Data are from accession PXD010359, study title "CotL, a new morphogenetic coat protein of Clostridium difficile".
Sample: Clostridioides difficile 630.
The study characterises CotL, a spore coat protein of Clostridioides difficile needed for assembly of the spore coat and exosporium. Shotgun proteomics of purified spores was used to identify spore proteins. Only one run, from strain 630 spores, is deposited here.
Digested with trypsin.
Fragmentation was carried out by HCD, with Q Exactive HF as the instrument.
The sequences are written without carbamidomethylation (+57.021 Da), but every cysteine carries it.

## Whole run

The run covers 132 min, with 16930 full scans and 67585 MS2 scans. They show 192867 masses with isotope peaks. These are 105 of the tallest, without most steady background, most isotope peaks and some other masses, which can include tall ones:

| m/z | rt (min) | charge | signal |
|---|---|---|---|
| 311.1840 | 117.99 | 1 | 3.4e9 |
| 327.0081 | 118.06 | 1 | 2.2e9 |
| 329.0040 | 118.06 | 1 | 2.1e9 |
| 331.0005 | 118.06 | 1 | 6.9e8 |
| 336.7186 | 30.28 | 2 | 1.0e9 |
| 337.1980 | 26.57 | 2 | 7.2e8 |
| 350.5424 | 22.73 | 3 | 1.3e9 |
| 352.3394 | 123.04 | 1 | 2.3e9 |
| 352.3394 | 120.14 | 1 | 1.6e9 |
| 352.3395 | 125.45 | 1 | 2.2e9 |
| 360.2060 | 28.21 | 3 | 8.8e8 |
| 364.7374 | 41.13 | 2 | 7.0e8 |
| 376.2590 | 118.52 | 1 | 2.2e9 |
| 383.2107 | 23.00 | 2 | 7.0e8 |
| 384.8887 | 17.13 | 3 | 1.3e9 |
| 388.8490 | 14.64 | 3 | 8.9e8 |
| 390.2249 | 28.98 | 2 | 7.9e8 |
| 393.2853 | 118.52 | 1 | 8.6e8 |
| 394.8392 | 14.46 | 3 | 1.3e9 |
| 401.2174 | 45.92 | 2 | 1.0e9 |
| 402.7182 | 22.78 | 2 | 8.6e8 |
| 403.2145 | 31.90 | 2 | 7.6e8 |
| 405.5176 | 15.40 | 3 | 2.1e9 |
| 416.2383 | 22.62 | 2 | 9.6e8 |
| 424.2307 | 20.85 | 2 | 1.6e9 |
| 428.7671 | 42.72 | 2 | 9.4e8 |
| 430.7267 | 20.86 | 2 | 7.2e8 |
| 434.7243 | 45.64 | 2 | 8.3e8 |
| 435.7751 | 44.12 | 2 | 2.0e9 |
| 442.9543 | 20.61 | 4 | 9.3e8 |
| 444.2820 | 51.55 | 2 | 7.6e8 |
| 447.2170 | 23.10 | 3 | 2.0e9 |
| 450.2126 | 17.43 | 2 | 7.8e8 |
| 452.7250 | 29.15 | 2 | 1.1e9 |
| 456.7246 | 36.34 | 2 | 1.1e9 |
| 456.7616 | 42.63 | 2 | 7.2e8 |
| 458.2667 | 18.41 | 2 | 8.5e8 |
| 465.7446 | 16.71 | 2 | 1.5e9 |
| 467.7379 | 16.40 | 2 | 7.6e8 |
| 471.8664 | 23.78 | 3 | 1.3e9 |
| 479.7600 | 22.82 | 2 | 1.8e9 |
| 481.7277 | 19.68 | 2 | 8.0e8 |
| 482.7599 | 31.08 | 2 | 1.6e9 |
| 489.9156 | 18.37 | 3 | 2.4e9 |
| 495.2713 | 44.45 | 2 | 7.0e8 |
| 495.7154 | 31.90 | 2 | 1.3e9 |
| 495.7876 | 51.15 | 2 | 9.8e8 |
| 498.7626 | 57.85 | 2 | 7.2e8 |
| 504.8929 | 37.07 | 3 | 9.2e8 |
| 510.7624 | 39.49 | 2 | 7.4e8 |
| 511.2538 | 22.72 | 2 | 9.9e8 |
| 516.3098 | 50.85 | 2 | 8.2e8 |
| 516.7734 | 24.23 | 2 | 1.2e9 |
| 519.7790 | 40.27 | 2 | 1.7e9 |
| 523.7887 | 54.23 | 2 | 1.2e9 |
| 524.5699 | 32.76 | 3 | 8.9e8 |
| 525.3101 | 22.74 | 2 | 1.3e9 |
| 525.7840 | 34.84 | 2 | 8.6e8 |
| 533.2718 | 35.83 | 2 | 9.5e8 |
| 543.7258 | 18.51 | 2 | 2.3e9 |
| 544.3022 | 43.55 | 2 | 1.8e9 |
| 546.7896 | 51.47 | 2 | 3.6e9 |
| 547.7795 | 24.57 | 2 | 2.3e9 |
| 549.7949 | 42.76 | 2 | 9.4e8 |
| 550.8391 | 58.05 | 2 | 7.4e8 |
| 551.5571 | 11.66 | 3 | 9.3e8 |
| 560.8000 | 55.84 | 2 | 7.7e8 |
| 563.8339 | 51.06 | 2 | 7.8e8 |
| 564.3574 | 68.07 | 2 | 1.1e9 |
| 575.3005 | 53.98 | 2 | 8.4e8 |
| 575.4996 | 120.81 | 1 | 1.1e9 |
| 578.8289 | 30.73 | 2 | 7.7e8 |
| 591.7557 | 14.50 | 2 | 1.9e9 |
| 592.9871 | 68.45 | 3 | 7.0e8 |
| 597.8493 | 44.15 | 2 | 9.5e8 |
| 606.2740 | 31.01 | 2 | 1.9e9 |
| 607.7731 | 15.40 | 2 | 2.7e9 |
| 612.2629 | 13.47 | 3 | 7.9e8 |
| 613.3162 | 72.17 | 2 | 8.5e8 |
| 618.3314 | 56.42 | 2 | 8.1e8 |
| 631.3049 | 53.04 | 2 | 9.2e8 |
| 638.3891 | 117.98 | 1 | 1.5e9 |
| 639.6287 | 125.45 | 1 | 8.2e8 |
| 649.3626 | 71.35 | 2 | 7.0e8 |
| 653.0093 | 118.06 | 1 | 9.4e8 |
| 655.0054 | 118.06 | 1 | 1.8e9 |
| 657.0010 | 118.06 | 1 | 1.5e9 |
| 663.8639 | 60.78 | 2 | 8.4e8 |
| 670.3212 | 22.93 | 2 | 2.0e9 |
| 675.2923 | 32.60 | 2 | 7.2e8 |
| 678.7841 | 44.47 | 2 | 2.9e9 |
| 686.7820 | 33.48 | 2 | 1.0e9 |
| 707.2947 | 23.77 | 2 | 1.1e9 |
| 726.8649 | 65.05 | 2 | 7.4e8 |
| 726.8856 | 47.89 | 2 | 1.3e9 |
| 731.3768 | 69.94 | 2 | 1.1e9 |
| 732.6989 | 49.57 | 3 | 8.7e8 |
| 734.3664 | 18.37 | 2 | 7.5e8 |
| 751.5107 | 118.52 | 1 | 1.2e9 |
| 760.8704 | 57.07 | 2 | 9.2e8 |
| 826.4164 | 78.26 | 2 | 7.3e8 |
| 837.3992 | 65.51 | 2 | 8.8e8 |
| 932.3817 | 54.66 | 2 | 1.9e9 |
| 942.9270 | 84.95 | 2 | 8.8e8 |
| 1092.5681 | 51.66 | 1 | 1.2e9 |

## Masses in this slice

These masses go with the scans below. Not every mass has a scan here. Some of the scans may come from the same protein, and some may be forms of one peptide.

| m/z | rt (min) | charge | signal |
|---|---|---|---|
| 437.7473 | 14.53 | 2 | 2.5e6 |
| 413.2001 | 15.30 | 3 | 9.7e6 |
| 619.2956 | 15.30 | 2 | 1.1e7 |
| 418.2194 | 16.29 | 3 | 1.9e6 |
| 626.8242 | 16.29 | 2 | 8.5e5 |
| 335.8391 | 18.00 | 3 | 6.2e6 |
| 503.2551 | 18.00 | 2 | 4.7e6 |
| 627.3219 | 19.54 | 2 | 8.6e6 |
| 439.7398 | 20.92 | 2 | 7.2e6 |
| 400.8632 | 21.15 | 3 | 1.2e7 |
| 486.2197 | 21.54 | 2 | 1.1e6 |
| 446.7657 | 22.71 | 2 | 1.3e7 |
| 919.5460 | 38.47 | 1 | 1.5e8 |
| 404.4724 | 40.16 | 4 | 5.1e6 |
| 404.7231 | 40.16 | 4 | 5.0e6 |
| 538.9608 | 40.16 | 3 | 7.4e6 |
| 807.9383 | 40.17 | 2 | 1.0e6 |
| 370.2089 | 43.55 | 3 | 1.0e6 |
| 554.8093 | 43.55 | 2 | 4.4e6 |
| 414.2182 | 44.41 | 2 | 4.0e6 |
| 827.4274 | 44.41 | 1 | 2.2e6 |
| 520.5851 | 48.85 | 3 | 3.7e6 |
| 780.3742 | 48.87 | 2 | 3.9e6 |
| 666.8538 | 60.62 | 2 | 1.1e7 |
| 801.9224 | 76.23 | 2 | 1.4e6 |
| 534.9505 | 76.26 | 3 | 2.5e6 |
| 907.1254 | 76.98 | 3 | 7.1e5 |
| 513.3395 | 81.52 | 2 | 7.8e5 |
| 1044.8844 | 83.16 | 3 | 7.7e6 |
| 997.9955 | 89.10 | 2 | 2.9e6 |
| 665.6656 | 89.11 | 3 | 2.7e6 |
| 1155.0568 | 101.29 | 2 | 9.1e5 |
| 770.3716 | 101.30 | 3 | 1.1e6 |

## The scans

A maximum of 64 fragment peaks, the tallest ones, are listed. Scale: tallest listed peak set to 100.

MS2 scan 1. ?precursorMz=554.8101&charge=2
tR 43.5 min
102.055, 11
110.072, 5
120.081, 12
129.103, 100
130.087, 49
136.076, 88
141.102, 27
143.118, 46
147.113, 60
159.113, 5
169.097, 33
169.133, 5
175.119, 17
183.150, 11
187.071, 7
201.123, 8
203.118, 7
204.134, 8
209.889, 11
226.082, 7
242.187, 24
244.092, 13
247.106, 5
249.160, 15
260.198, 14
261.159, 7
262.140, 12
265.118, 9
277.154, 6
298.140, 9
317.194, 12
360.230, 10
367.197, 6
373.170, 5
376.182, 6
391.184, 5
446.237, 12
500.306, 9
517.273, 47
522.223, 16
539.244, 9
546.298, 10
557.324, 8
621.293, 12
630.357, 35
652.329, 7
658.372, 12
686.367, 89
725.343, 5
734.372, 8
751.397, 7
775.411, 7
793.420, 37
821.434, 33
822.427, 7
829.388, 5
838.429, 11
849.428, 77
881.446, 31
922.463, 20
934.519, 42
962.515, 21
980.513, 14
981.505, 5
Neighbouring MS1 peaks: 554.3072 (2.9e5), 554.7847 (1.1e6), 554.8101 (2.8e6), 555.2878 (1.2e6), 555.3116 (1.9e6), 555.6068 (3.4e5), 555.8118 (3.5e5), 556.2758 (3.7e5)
Proposed peptides:
1) KVFIVMEDK 90%
From: Transcriptional regulator, DeoR family (CD630_21110, Q185Q0)
Fragment ions:
m/z 102.055: immonium E
m/z 120.081: immonium F
m/z 129.103: y1-18
m/z 130.087: y1-17
m/z 147.113: y1
m/z 262.140: y2
m/z 360.230: VFI internal
m/z 373.170: y3-18
m/z 391.184: y3
m/z 522.223: y4
m/z 546.298: prec-17^2
m/z 621.293: y5
m/z 734.372: y6
m/z 881.446: y7
m/z 962.515: b8
m/z 980.513: y8

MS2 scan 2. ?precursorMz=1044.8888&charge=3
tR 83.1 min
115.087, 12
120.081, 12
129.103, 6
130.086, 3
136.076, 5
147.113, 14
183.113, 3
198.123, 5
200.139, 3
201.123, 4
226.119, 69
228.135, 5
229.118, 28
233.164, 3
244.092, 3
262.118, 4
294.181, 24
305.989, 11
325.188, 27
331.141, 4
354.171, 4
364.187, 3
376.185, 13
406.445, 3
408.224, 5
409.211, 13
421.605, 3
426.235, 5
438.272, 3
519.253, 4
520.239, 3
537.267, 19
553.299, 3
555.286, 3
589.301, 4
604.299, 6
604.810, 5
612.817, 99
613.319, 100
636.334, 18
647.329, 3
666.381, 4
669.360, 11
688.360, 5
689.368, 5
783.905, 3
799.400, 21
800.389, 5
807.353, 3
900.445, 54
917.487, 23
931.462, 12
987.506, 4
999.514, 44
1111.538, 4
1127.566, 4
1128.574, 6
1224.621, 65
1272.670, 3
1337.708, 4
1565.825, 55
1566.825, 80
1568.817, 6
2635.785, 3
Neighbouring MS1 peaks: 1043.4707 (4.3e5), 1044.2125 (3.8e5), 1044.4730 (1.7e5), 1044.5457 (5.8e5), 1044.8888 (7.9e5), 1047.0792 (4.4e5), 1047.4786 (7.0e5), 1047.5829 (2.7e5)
Proposed peptides: no confident match

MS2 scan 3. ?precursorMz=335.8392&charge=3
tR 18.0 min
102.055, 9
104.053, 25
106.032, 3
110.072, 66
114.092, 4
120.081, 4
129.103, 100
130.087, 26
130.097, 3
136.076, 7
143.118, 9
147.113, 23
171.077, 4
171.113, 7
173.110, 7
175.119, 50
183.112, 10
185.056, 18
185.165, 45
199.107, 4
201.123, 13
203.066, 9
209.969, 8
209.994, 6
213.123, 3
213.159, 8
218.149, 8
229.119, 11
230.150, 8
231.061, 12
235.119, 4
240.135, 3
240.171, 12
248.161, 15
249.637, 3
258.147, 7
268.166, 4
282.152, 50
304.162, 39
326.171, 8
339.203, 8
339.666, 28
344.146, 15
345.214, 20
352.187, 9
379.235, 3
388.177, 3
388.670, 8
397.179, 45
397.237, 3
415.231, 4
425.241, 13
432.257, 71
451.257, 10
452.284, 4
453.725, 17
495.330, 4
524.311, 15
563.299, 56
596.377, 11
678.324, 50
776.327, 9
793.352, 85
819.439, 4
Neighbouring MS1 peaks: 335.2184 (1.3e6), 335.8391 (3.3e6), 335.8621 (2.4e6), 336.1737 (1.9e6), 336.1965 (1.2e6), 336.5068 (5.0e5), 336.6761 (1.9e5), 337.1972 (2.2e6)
Proposed peptides:
1) VIDDMKER 99%
From: 2-hydroxyacyl-CoA dehydratase (CD630_17490, Q186V7)
Fragment ions:
m/z 102.055: immonium E
m/z 104.053: immonium M
m/z 175.119: y1
m/z 185.165: a2
m/z 201.123: ID-28 internal
m/z 203.066: DD-28 internal
m/z 213.159: b2
m/z 229.119: ID internal
m/z 230.150: KE-28 internal
m/z 231.061: DD internal
m/z 240.135: KE-18 internal
m/z 258.147: KE internal
m/z 282.152: y4^2
m/z 304.162: y2
m/z 339.666: y5^2
m/z 344.146: IDD internal
m/z 388.177: y6-18^2
m/z 388.670: y6-17^2
m/z 397.179: y6^2
m/z 415.231: y3-17
m/z 432.257: y3
m/z 453.725: y7^2
m/z 563.299: y4
m/z 678.324: y5
m/z 776.327: y6-17
m/z 793.352: y6

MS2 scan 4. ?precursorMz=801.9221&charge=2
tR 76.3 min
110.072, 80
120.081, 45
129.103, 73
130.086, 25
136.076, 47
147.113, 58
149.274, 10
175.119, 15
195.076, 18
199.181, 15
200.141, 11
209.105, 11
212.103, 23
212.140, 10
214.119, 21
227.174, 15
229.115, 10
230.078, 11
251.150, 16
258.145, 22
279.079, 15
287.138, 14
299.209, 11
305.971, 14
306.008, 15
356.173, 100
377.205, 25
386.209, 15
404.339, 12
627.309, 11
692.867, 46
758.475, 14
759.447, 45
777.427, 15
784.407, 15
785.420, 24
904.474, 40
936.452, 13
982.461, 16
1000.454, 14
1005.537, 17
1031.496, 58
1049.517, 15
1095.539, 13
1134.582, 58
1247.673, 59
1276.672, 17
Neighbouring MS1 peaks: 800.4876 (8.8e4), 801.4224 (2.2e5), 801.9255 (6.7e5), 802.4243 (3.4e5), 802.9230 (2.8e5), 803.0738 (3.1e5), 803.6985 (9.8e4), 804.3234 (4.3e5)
Proposed peptides:
1) FAHLEDISSIITEK 99%
From: Transcriptional regulator, DeoR family (CD630_21110, Q185Q0)
Fragment ions:
m/z 110.072: immonium H
m/z 120.081: immonium F
m/z 129.103: y1-18
m/z 130.086: y1-17
m/z 147.113: y1
m/z 199.181: II-28 internal
m/z 227.174: II internal
m/z 251.150: HL internal
m/z 258.145: y2-18
m/z 356.173: b3
m/z 377.205: y3
m/z 692.867: y12^2
m/z 777.427: y7
m/z 982.461: b9-18
m/z 1000.454: b9
m/z 1005.537: y9
m/z 1095.539: b10-18
m/z 1134.582: y10
m/z 1247.673: y11

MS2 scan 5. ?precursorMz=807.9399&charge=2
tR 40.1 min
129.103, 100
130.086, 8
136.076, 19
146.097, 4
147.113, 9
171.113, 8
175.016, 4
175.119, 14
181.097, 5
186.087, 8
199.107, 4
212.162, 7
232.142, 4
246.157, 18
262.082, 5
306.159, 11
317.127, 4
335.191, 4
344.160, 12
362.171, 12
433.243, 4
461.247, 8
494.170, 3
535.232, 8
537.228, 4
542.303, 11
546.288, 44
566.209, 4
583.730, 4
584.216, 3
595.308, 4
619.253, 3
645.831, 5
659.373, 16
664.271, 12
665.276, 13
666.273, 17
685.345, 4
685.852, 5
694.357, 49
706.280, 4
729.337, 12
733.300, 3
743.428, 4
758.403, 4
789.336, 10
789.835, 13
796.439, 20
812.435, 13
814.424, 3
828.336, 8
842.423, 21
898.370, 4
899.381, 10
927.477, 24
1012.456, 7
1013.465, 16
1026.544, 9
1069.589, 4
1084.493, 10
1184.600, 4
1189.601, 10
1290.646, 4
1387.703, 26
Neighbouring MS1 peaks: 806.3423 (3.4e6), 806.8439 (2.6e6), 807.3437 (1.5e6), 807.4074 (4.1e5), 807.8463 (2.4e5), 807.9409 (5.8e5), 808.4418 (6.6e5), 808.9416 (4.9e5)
Proposed peptides:
1) VKPTYVMHLPNTSK 99%
From: 2-hydroxyacyl-CoA dehydratase (CD630_17490, Q186V7)
Fragment ions:
m/z 129.103: y1-18
m/z 130.086: y1-17
m/z 136.076: immonium Y
m/z 147.113: y1
m/z 335.191: y3
m/z 344.160: PTY-18 internal
m/z 362.171: PTY internal
m/z 546.288: y5
m/z 595.308: y10^2
m/z 645.831: y11^2
m/z 659.373: y6
m/z 685.345: y12-18^2
m/z 685.852: y12-18^2 M+1
m/z 694.357: y12^2
m/z 729.337: PTYVMH internal
m/z 758.403: y13^2
m/z 796.439: y7
m/z 927.477: y8
m/z 1026.544: y9
m/z 1069.589: b9
m/z 1189.601: y10
m/z 1290.646: y11
m/z 1387.703: y12

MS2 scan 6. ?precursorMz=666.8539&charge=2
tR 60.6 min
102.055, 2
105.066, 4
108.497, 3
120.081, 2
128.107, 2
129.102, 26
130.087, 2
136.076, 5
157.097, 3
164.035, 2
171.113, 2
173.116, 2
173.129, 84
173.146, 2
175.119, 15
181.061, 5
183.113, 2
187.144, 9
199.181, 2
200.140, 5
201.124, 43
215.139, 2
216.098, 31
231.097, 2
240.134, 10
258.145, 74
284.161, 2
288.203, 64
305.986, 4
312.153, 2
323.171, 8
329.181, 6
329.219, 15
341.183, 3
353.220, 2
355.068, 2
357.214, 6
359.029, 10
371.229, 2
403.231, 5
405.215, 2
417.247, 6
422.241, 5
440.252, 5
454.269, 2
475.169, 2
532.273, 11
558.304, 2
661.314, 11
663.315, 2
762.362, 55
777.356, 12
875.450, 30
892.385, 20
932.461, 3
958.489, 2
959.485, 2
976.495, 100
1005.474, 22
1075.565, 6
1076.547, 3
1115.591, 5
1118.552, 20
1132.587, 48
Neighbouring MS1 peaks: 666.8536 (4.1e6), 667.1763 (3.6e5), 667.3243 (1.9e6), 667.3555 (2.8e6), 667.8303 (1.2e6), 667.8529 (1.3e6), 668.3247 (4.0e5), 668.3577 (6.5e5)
Proposed peptides:
1) SLGVTITEEDIR 99%
From: 2-hydroxyacyl-CoA dehydratase (CD630_17490, Q186V7)
Fragment ions:
m/z 102.055: immonium E
m/z 129.102: GV-28 internal
m/z 157.097: GV internal
m/z 171.113: LG internal
m/z 173.129: a2
m/z 175.119: y1
m/z 183.113: b2-18
m/z 187.144: TI-28 internal
m/z 201.124: b2
m/z 215.139: TI internal
m/z 231.097: TE internal
m/z 240.134: b3-18
m/z 258.145: b3
m/z 288.203: y2
m/z 329.219: a4
m/z 357.214: b4
m/z 371.229: LGVT internal
m/z 403.231: y3
m/z 440.252: b5-18
m/z 475.169: TEED internal
m/z 532.273: y4
m/z 661.314: y5
m/z 762.362: y6
m/z 875.450: y7
m/z 958.489: y8-18
m/z 959.485: y8-18 M+1
m/z 976.495: y8
m/z 1075.565: y9
m/z 1132.587: y10
Another precursor seems to contribute: SQLLDNMDLER [z=2] - b2 216.098, b3 329.181, y3 417.247, y5 663.315, y6 777.356, y7 892.385, y8 1005.474, y9 1118.552

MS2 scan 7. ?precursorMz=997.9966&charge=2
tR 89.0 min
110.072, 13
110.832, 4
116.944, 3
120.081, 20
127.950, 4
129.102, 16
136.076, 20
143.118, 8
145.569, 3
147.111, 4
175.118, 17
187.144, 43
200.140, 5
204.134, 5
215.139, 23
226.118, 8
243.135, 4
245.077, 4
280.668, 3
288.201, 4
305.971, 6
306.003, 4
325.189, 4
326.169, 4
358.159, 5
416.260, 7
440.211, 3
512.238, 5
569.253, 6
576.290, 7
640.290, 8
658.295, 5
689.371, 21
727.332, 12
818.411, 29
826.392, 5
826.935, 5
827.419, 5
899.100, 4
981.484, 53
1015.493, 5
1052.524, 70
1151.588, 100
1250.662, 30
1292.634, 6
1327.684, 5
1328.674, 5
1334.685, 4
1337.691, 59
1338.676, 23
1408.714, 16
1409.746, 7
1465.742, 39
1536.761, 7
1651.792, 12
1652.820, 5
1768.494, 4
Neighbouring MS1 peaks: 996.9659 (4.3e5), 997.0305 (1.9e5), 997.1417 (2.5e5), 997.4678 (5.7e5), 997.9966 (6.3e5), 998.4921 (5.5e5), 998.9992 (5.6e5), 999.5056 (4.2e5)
Proposed peptides:
1) TLEDAGASVVAYELCGAIR 99%
From: 2-hydroxyacyl-CoA dehydratase (CD630_17490, Q186V7)
Fragment ions:
m/z 136.076: immonium Y
m/z 175.118: y1
m/z 187.144: a2
m/z 215.139: b2
m/z 243.135: LE internal
m/z 245.077: ED internal
m/z 288.201: y2
m/z 326.169: b3-18
m/z 358.159: LED internal
m/z 416.260: y4
m/z 512.238: b5-18
m/z 569.253: b6-18
m/z 576.290: y5
m/z 640.290: b7-18
m/z 658.295: b7
m/z 689.371: y6
m/z 727.332: b8-18
m/z 818.411: y7
m/z 826.392: b9-18
m/z 981.484: y8
m/z 1052.524: y9
m/z 1151.588: y10
m/z 1250.662: y11
m/z 1337.691: y12
m/z 1408.714: y13
m/z 1465.742: y14
m/z 1536.761: y15
m/z 1651.792: y16

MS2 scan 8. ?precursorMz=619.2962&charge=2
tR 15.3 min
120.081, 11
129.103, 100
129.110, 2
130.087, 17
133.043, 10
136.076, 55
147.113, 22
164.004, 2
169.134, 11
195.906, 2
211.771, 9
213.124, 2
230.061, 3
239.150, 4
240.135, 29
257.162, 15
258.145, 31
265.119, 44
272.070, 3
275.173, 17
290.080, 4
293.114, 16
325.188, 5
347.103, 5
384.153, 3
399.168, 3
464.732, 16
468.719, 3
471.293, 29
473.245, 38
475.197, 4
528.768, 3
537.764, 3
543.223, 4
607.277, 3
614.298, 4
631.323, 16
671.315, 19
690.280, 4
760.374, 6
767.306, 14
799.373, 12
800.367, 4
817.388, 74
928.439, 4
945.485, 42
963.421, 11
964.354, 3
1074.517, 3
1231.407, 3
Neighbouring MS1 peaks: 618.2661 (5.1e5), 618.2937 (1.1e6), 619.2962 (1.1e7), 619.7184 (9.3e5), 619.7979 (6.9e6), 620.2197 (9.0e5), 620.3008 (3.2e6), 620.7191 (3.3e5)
Proposed peptides:
1) YEKGECPVQK 99%
From: 2-hydroxyacyl-CoA dehydratase (CD630_17490, Q186V7)
Fragment ions:
m/z 129.103: y1-18
m/z 130.087: y1-17
m/z 133.043: immonium C(cam)
m/z 136.076: immonium Y
m/z 147.113: y1
m/z 257.162: y2-18
m/z 258.145: y2-17
m/z 265.119: a2
m/z 272.070: EC-18 internal
m/z 275.173: y2
m/z 290.080: EC internal
m/z 293.114: b2
m/z 325.188: PVQ internal
m/z 347.103: GEC internal
m/z 384.153: b6^2
m/z 464.732: y8-17^2
m/z 471.293: y4
m/z 473.245: y8^2
m/z 475.197: KGEC internal
m/z 528.768: y9-18^2
m/z 537.764: y9^2
m/z 607.277: b5
m/z 614.298: y5-17
m/z 631.323: y5
m/z 760.374: y6
m/z 767.306: b6
m/z 799.373: y7-18
m/z 800.367: y7-17
m/z 817.388: y7
m/z 945.485: y8
m/z 963.421: b8
m/z 1074.517: y9

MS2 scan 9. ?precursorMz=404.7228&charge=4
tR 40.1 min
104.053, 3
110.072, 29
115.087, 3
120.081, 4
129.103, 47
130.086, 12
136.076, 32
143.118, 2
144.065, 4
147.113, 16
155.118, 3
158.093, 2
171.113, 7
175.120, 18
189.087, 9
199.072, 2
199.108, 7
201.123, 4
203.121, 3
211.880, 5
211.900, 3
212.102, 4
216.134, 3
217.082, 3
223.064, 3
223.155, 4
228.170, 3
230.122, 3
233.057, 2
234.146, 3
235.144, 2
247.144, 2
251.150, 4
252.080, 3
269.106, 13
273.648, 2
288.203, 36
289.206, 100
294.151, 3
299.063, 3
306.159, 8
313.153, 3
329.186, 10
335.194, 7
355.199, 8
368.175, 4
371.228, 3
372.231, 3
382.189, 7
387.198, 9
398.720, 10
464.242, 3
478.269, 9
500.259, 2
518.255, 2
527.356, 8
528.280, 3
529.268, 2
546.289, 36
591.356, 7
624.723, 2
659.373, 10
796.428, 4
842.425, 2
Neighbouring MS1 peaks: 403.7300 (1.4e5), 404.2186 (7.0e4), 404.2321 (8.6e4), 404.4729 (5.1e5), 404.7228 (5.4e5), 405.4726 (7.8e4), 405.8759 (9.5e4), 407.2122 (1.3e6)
Proposed peptides:
1) VKPTYVMHLPNTSK selected as M+1 99%
From: 2-hydroxyacyl-CoA dehydratase (CD630_17490, Q186V7)
Fragment ions:
m/z 104.053: immonium M
m/z 110.072: immonium H
m/z 129.103: y1-18
m/z 130.086: y1-17
m/z 136.076: immonium Y
m/z 147.113: y1
m/z 216.134: y2-18
m/z 228.170: b2
m/z 234.146: y2
m/z 273.648: y5^2
m/z 313.153: PNT internal
m/z 335.194: y3
m/z 368.175: VMH internal
m/z 382.189: MHL internal
m/z 398.720: y7^2
m/z 464.242: y8^2
m/z 528.280: y5-18
m/z 529.268: y5-17
m/z 546.289: y5
m/z 659.373: y6
m/z 796.428: y7

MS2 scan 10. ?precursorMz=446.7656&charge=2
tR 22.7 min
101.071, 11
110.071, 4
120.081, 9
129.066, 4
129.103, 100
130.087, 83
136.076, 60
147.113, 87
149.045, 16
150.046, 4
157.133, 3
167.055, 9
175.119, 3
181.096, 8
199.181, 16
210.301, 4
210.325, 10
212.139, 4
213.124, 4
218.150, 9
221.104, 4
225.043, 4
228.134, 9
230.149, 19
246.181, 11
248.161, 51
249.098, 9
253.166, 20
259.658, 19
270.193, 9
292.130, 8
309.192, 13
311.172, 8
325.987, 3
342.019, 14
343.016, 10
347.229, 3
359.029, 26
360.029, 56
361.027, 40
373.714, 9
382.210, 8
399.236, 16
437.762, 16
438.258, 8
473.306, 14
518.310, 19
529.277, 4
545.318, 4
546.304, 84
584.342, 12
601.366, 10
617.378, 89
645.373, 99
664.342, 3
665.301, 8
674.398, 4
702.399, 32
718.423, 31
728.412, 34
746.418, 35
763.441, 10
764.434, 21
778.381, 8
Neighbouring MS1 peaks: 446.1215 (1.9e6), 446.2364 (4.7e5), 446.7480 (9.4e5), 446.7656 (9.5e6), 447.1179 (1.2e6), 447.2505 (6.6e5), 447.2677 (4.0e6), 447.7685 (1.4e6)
Proposed peptides:
1) IREFVTK 99%
From: 2-hydroxyacyl-CoA dehydratase (CD630_17490, Q186V7)
Fragment ions:
m/z 120.081: immonium F
m/z 129.103: y1-18
m/z 130.087: y1-17
m/z 147.113: y1
m/z 230.149: y2-18
m/z 248.161: y2
m/z 253.166: b2-17
m/z 270.193: b2
m/z 347.229: y3
m/z 373.714: b6^2
m/z 382.210: b3-17
m/z 399.236: b3
m/z 437.762: prec-18^2
m/z 438.258: prec-17^2
m/z 518.310: a4
m/z 529.277: b4-17
m/z 546.304: b4
m/z 617.378: a5
m/z 645.373: b5
m/z 718.423: a6
m/z 728.412: b6-18
m/z 746.418: b6

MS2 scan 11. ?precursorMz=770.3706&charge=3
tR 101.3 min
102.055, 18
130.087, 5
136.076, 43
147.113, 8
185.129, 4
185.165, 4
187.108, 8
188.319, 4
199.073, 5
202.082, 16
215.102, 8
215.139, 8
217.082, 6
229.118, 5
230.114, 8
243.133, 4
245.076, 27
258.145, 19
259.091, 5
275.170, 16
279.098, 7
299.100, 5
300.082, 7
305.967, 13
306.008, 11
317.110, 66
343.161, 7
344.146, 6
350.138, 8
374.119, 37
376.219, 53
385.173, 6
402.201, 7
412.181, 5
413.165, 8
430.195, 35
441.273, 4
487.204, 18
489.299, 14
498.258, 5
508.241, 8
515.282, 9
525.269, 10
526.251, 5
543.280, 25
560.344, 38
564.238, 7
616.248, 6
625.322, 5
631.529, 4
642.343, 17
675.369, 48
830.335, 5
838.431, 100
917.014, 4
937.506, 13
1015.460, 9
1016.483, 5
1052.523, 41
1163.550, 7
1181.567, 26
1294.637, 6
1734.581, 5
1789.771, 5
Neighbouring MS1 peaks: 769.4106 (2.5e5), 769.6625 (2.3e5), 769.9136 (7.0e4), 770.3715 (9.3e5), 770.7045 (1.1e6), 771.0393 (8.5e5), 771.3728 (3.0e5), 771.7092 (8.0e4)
Proposed peptides:
1) SNDLLVDEEIEDVYDALTQK 99%
From: 2-hydroxyacyl-CoA dehydratase (CD630_17490, Q186V7)
Fragment ions:
m/z 102.055: immonium E
m/z 130.087: y1-17
m/z 136.076: immonium Y
m/z 147.113: y1
m/z 185.129: AL internal
m/z 187.108: VD-28 internal
m/z 202.082: b2
m/z 215.102: VD internal
m/z 215.139: LT internal
m/z 217.082: DE-28 internal
m/z 229.118: DL internal
m/z 230.114: TQ internal
m/z 243.133: EI internal
m/z 245.076: DE internal
m/z 258.145: y2-17
m/z 259.091: EE internal
m/z 275.170: y2
m/z 279.098: YD internal
m/z 299.100: b3-18
m/z 300.082: b3-17
m/z 317.110: b3
m/z 343.161: NDL internal
m/z 344.146: VDE internal
m/z 374.119: DEE internal
m/z 376.219: y3
m/z 402.201: a4
m/z 412.181: b4-18
m/z 413.165: b4-17
m/z 430.195: b4
m/z 441.273: DLLV internal
m/z 487.204: DEEI internal
m/z 489.299: y4
m/z 515.282: a5
m/z 525.269: b5-18
m/z 526.251: b5-17
m/z 543.280: b5
m/z 560.344: y5
m/z 625.322: b6-17
m/z 642.343: b6
m/z 675.369: y6
m/z 838.431: y7
m/z 937.506: y8
m/z 1015.460: b9
m/z 1052.523: y9
m/z 1163.550: y10-18
m/z 1181.567: y10
m/z 1294.637: y11

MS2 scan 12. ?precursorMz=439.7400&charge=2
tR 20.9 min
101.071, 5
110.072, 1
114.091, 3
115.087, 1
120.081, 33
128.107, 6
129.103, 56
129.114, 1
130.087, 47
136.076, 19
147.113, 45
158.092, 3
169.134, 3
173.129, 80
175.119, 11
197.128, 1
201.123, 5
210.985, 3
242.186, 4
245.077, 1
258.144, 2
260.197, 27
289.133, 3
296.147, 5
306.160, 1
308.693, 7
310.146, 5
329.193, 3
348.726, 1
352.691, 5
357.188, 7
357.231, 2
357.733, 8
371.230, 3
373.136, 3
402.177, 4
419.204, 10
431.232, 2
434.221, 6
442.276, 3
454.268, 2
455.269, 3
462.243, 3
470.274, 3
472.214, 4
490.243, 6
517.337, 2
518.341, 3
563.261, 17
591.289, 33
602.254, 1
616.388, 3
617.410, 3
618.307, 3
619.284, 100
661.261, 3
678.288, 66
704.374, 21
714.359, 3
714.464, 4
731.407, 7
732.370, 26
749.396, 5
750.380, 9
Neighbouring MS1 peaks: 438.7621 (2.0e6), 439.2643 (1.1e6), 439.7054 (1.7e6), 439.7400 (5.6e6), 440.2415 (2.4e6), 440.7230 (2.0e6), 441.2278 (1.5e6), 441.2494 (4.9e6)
Proposed peptides:
1) FDRAELK 99%
From: 2-hydroxyacyl-CoA dehydratase (CD630_17490, Q186V7)
Fragment ions:
m/z 120.081: immonium F
m/z 129.103: y1-18
m/z 129.114: immonium R
m/z 130.087: y1-17
m/z 147.113: y1
m/z 242.186: y2-18
m/z 260.197: y2
m/z 308.693: y5^2
m/z 310.146: b5^2
m/z 357.188: RAE internal
m/z 371.230: y3-18
m/z 402.177: b3-17
m/z 419.204: b3
m/z 431.232: prec-17^2
m/z 462.243: a4
m/z 470.274: RAEL internal
m/z 472.214: DRAE internal
m/z 490.243: b4
m/z 591.289: a5
m/z 602.254: b5-17
m/z 619.284: b5
m/z 704.374: a6
m/z 714.359: b6-18
m/z 731.407: y6
m/z 732.370: b6

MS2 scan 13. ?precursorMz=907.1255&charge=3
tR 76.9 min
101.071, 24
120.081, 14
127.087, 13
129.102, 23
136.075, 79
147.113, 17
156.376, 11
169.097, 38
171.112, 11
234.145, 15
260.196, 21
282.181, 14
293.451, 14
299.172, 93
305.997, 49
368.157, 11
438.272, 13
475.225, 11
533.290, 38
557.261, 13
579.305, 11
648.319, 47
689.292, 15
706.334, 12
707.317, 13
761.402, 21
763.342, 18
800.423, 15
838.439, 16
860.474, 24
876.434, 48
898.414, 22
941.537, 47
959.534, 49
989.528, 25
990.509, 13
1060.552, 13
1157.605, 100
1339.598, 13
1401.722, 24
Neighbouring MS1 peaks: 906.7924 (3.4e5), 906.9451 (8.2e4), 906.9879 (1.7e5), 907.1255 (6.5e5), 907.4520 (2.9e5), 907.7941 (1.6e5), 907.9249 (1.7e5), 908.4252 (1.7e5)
Proposed peptides: unknown

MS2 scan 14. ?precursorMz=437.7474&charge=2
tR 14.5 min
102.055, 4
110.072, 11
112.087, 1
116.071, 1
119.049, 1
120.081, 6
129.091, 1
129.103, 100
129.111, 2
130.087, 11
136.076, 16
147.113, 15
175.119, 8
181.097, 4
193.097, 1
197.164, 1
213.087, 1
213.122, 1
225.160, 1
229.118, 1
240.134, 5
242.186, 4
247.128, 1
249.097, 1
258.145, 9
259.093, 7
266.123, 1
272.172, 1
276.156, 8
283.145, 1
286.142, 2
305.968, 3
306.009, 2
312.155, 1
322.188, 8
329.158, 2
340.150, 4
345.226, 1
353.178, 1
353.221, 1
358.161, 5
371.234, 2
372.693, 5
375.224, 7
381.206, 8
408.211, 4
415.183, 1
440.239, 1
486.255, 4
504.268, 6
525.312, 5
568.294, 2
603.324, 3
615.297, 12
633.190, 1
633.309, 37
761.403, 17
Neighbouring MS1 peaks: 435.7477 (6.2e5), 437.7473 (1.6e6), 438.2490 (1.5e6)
Proposed peptides:
1) LKEEVEK 99%
From: 2-hydroxyacyl-CoA dehydratase (CD630_17490, Q186V7)
Fragment ions:
m/z 102.055: immonium E
m/z 129.103: y1-18
m/z 130.087: y1-17
m/z 147.113: y1
m/z 225.160: b2-17
m/z 242.186: b2
m/z 258.145: y2-18
m/z 276.156: y2
m/z 340.150: EEV-18 internal
m/z 353.221: b3-18
m/z 358.161: EEV internal
m/z 372.693: y6-17^2
m/z 375.224: y3
m/z 381.206: y6^2
m/z 486.255: y4-18
m/z 504.268: y4
m/z 615.297: y5-18
m/z 633.309: y5
m/z 761.403: y6

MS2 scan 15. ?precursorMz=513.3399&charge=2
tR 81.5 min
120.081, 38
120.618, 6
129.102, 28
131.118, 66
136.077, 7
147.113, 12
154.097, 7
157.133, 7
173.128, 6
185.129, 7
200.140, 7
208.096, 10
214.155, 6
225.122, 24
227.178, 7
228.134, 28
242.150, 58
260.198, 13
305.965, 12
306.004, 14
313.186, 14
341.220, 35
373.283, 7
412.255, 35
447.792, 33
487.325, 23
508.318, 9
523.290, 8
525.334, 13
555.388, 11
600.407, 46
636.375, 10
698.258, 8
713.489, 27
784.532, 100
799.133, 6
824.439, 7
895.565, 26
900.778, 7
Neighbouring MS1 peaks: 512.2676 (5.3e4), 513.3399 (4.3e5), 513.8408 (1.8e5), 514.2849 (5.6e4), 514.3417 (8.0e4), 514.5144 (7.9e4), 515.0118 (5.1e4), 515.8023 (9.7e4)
Proposed peptides:
1) IQAILNILK 99%
From: Transcriptional regulator, DeoR family (CD630_21110, Q185Q0)
Fragment ions:
m/z 129.102: y1-18
m/z 147.113: y1
m/z 157.133: AI-28 internal
m/z 185.129: AI internal
m/z 200.140: LN-28 internal
m/z 214.155: a2
m/z 225.122: b2-17
m/z 228.134: LN internal
m/z 242.150: b2
m/z 260.198: y2
m/z 313.186: b3
m/z 341.220: ILN internal
m/z 373.283: y3
m/z 412.255: AILN internal
m/z 487.325: y4
m/z 600.407: y5
m/z 636.375: b6-17
m/z 713.489: y6
m/z 784.532: y7
m/z 895.565: y8-17

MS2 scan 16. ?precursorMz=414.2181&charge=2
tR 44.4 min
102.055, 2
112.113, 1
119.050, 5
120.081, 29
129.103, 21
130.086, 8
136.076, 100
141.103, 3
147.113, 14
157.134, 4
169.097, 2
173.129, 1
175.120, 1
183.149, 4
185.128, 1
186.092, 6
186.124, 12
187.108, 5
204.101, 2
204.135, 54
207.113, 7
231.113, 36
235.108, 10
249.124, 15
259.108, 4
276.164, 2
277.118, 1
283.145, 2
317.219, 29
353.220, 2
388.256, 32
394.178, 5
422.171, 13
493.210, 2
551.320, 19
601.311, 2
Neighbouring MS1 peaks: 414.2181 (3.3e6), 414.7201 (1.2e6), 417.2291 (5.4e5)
Proposed peptides:
1) EFYALGK 99%
From: 2-hydroxyacyl-CoA dehydratase (CD630_17490, Q186V7)
Fragment ions:
m/z 102.055: a1
m/z 120.081: immonium F
m/z 129.103: y1-18
m/z 130.086: y1-17
m/z 136.076: immonium Y
m/z 147.113: y1
m/z 157.134: AL-28 internal
m/z 185.128: AL internal
m/z 186.124: y2-18
m/z 187.108: y2-17
m/z 204.135: y2
m/z 207.113: YA-28 internal
m/z 235.108: YA internal
m/z 249.124: a2
m/z 259.108: b2-18
m/z 276.164: y5^2
m/z 277.118: b2
m/z 317.219: y3
m/z 388.256: y4
m/z 422.171: b3-18
m/z 493.210: b4-18
m/z 551.320: y5

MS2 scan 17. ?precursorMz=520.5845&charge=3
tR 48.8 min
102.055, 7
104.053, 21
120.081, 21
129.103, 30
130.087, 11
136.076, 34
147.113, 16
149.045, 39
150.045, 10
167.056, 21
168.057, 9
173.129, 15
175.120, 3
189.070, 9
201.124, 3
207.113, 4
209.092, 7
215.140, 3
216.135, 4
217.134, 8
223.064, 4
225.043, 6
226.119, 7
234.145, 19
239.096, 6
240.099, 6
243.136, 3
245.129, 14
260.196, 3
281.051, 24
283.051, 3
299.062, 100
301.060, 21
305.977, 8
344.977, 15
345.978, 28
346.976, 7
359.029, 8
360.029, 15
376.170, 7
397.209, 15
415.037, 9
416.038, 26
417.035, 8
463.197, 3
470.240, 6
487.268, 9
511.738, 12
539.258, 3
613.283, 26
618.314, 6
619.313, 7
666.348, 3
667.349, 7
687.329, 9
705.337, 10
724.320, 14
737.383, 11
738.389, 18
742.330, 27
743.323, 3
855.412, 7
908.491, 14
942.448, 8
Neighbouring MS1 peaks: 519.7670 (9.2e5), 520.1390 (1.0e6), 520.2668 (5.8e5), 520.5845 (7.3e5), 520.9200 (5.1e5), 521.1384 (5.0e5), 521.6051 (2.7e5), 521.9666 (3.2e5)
Proposed peptides:
1) NKPFMSLETDYSK 99%
From: 2-hydroxyacyl-CoA dehydratase (CD630_17490, Q186V7)
Fragment ions:
m/z 102.055: immonium E
m/z 104.053: immonium M
m/z 120.081: immonium F
m/z 129.103: y1-18
m/z 130.087: y1-17
m/z 136.076: immonium Y
m/z 147.113: y1
m/z 216.135: y2-18
m/z 226.119: b2-17
m/z 234.145: y2
m/z 376.170: PFM internal
m/z 397.209: y3
m/z 470.240: b4-17
m/z 487.268: b4
m/z 613.283: y5
m/z 618.314: b5
m/z 687.329: b6-18
m/z 705.337: b6
m/z 724.320: y6-18
m/z 742.330: y6
m/z 855.412: y7
m/z 942.448: y8

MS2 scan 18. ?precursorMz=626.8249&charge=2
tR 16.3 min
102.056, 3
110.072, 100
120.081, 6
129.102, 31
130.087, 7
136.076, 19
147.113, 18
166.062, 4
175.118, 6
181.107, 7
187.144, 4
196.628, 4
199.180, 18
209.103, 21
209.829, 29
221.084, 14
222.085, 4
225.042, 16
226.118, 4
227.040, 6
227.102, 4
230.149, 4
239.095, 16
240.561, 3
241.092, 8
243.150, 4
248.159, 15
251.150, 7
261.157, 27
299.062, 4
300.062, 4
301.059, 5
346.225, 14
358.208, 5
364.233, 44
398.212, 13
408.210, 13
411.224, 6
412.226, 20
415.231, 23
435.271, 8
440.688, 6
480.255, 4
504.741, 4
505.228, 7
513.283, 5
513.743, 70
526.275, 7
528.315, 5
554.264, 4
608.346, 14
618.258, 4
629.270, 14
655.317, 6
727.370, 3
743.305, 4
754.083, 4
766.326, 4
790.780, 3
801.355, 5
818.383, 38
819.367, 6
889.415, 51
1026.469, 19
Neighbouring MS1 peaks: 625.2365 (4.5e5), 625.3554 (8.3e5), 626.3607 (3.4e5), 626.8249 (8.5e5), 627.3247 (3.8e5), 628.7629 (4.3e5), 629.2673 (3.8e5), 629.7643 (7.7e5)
Proposed peptides:
1) LLHAYEQHNK 99%
From: Transcriptional regulator, TetR family (CD630_25270, Q182L5)
Fragment ions:
m/z 102.056: immonium E
m/z 110.072: immonium H
m/z 129.102: y1-18
m/z 130.087: y1-17
m/z 136.076: immonium Y
m/z 147.113: y1
m/z 181.107: HA-28 internal
m/z 199.180: a2
m/z 209.103: HA internal
m/z 251.150: LH internal
m/z 261.157: y2
m/z 346.225: b3-18
m/z 364.233: b3
m/z 398.212: y3
m/z 435.271: b4
m/z 504.741: y8-18^2
m/z 505.228: y8-17^2
m/z 513.743: y8^2
m/z 526.275: y4
m/z 655.317: y5
m/z 727.370: b6
m/z 801.355: y6-17
m/z 818.383: y6
m/z 889.415: y7
m/z 1026.469: y8

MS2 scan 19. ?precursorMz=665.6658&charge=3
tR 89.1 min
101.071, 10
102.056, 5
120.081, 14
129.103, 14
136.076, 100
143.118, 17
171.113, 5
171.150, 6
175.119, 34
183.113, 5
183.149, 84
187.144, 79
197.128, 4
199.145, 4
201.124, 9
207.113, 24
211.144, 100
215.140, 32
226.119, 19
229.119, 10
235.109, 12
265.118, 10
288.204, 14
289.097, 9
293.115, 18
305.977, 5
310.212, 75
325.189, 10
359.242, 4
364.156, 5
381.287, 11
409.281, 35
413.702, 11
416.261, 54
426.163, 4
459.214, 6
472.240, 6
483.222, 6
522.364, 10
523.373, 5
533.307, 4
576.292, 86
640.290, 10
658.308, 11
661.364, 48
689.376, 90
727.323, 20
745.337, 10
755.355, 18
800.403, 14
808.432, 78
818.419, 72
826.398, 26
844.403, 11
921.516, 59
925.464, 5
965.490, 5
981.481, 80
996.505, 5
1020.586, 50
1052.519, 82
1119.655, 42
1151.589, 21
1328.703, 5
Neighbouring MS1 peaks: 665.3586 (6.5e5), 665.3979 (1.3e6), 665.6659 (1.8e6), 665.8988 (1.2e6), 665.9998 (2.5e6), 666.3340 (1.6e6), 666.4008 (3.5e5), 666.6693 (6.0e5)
Same neutral mass as scan 7, in a different charge state and at about the same time. Shared peaks include that scan's y2, y4, y5, y6, y7, y8, y9 and y10.
Proposed peptides:
1) TLEDAGASVVAYELCGAIR 99%
From: 2-hydroxyacyl-CoA dehydratase (CD630_17490, Q186V7)
Fragment ions:
m/z 102.056: immonium E
m/z 136.076: immonium Y
m/z 143.118: VA-28 internal
m/z 171.113: VA internal
m/z 171.150: VV-28 internal
m/z 175.119: y1
m/z 187.144: a2
m/z 197.128: b2-18
m/z 199.145: VV internal
m/z 207.113: AY-28 internal
m/z 215.140: b2
m/z 235.109: AY internal
m/z 265.118: YE-28 internal
m/z 288.204: y2
m/z 289.097: CGA internal
m/z 293.115: YE internal
m/z 359.242: y3
m/z 416.261: y4
m/z 459.214: b4
m/z 576.292: y5
m/z 640.290: b7-18
m/z 658.308: b7
m/z 689.376: y6
m/z 727.323: b8-18
m/z 745.337: b8
m/z 800.403: y7-18
m/z 818.419: y7
m/z 844.403: b9
m/z 925.464: b10-18
m/z 981.481: y8
m/z 996.505: b11-18
m/z 1052.519: y9
m/z 1151.589: y10

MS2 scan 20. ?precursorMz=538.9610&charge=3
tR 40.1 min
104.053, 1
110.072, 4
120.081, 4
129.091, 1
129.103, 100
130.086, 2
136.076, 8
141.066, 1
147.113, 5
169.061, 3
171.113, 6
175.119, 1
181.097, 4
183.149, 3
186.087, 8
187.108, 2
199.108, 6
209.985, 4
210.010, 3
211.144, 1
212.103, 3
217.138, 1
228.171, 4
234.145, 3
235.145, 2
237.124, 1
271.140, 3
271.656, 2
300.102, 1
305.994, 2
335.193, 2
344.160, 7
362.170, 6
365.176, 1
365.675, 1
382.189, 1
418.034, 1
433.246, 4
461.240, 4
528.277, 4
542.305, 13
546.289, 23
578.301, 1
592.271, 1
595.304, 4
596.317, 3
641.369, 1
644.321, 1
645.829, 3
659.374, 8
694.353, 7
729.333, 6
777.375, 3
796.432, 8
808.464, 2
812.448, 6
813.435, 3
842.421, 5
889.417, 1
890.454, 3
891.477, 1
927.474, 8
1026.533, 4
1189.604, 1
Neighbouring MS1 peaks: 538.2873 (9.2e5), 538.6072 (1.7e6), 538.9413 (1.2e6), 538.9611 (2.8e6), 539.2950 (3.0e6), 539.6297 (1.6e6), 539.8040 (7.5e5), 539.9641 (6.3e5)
Same neutral mass as scan 5, in a different charge state and at about the same time. Shared peaks include scan 5's y6, y7, y8, y9, y10, y10^2, y11^2 and y12^2.
Proposed peptides:
1) VKPTYVMHLPNTSK 99%
From: 2-hydroxyacyl-CoA dehydratase (CD630_17490, Q186V7)
Fragment ions:
m/z 104.053: immonium M
m/z 110.072: immonium H
m/z 129.103: y1-18
m/z 130.086: y1-17
m/z 136.076: immonium Y
m/z 147.113: y1
m/z 211.144: b2-17
m/z 228.171: b2
m/z 234.145: y2
m/z 335.193: y3
m/z 344.160: PTY-18 internal
m/z 362.170: PTY internal
m/z 382.189: MHL internal
m/z 461.240: PTYV internal
m/z 528.277: y5-18
m/z 546.289: y5
m/z 595.304: y10^2
m/z 641.369: y6-18
m/z 645.829: y11^2
m/z 659.374: y6
m/z 694.353: y12^2
m/z 796.432: y7
m/z 927.474: y8
m/z 1026.533: y9
m/z 1189.604: y10

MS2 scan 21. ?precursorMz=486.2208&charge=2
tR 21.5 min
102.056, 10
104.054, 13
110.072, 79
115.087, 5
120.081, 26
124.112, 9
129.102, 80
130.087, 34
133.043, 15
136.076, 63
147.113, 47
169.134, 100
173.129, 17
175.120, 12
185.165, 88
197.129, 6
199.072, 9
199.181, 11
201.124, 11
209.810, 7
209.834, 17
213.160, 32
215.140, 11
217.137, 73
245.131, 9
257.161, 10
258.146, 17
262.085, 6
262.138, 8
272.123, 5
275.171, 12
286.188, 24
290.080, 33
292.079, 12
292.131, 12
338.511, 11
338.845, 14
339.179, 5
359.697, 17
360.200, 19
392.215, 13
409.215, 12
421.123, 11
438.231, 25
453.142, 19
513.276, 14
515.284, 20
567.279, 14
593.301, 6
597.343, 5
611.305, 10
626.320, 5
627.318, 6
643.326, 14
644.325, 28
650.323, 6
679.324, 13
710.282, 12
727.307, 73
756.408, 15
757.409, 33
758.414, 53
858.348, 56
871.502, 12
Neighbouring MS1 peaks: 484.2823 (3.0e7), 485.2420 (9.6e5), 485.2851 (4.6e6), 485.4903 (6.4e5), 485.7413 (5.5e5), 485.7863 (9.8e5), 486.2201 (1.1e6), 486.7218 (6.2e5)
Proposed peptides:
1) IMCEYQK 99%
From: Transcriptional regulator, TetR family (CD630_25270, Q182L5)
Fragment ions:
m/z 102.056: immonium E
m/z 104.054: immonium M
m/z 129.102: y1-18
m/z 130.087: y1-17
m/z 133.043: immonium C(cam)
m/z 136.076: immonium Y
m/z 147.113: y1
m/z 217.137: a2
m/z 245.131: b2
m/z 257.161: y2-18
m/z 258.146: y2-17
m/z 275.171: y2
m/z 421.123: MCE internal
m/z 438.231: y3
m/z 453.142: CEY internal
m/z 567.279: y4
m/z 710.282: y5-17
m/z 727.307: y5
m/z 858.348: y6

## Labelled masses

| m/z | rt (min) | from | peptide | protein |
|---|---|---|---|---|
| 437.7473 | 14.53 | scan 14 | LKEEVEK | 2-hydroxyacyl-CoA dehydratase (Q186V7) |
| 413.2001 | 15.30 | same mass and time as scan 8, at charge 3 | YEKGECPVQK | 2-hydroxyacyl-CoA dehydratase (Q186V7) |
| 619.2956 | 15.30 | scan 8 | YEKGECPVQK | 2-hydroxyacyl-CoA dehydratase (Q186V7) |
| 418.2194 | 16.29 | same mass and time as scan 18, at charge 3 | LLHAYEQHNK | Transcriptional regulator, TetR family (Q182L5) |
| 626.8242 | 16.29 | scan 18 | LLHAYEQHNK | Transcriptional regulator, TetR family (Q182L5) |
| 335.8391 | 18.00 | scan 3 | VIDDMKER | 2-hydroxyacyl-CoA dehydratase (Q186V7) |
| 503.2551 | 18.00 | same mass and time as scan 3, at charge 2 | VIDDMKER | 2-hydroxyacyl-CoA dehydratase (Q186V7) |
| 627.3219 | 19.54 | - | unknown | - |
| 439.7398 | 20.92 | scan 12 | FDRAELK | 2-hydroxyacyl-CoA dehydratase (Q186V7) |
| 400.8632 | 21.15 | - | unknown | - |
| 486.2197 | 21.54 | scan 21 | IMCEYQK | Transcriptional regulator, TetR family (Q182L5) |
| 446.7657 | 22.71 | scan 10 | IREFVTK | 2-hydroxyacyl-CoA dehydratase (Q186V7) |
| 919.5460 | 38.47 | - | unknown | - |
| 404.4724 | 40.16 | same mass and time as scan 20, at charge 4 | VKPTYVMHLPNTSK | 2-hydroxyacyl-CoA dehydratase (Q186V7) |
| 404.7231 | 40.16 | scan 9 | VKPTYVMHLPNTSK selected as M+1 | 2-hydroxyacyl-CoA dehydratase (Q186V7) |
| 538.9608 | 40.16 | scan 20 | VKPTYVMHLPNTSK | 2-hydroxyacyl-CoA dehydratase (Q186V7) |
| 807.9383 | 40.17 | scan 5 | VKPTYVMHLPNTSK | 2-hydroxyacyl-CoA dehydratase (Q186V7) |
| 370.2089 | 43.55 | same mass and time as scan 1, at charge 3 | KVFIVMEDK | Transcriptional regulator, DeoR family (Q185Q0) |
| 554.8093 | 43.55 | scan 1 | KVFIVMEDK | Transcriptional regulator, DeoR family (Q185Q0) |
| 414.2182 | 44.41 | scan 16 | EFYALGK | 2-hydroxyacyl-CoA dehydratase (Q186V7) |
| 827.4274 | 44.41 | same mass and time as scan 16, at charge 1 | EFYALGK | 2-hydroxyacyl-CoA dehydratase (Q186V7) |
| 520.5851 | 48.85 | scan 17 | NKPFMSLETDYSK | 2-hydroxyacyl-CoA dehydratase (Q186V7) |
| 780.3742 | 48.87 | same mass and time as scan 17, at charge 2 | NKPFMSLETDYSK | 2-hydroxyacyl-CoA dehydratase (Q186V7) |
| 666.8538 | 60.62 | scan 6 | SLGVTITEEDIR | 2-hydroxyacyl-CoA dehydratase (Q186V7) |
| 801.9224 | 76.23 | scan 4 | FAHLEDISSIITEK | Transcriptional regulator, DeoR family (Q185Q0) |
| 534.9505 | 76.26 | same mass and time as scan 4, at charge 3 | FAHLEDISSIITEK | Transcriptional regulator, DeoR family (Q185Q0) |
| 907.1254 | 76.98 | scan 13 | unknown | - |
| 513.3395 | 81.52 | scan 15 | IQAILNILK | Transcriptional regulator, DeoR family (Q185Q0) |
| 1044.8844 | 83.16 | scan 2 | unknown | - |
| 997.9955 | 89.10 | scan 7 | TLEDAGASVVAYELCGAIR | 2-hydroxyacyl-CoA dehydratase (Q186V7) |
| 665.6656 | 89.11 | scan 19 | TLEDAGASVVAYELCGAIR | 2-hydroxyacyl-CoA dehydratase (Q186V7) |
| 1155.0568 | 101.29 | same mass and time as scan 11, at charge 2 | SNDLLVDEEIEDVYDALTQK | 2-hydroxyacyl-CoA dehydratase (Q186V7) |
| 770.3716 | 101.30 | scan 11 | SNDLLVDEEIEDVYDALTQK | 2-hydroxyacyl-CoA dehydratase (Q186V7) |

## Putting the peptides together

- Scans 1, 4 and 15: 3 peptides of Transcriptional regulator, DeoR family (CD630_21110, Q185Q0). These scans cover residues 7-15, 205-213 and 223-236 of its 254 residues.
- Scans 3, 5, 6, 7, 8, 9, 10, 11, 12, 14, 16, 17, 19 and 20: 11 peptides of 2-hydroxyacyl-CoA dehydratase (CD630_17490, Q186V7). These scans cover residues 118-131, 146-164, 179-185, 207-213, 219-236, 258-296, 345-351 and 354-366 of its 383 residues.
- Scans 18 and 21: 2 peptides of Transcriptional regulator, TetR family (CD630_25270, Q182L5). These scans cover residues 91-100 and 200-206 of its 213 residues.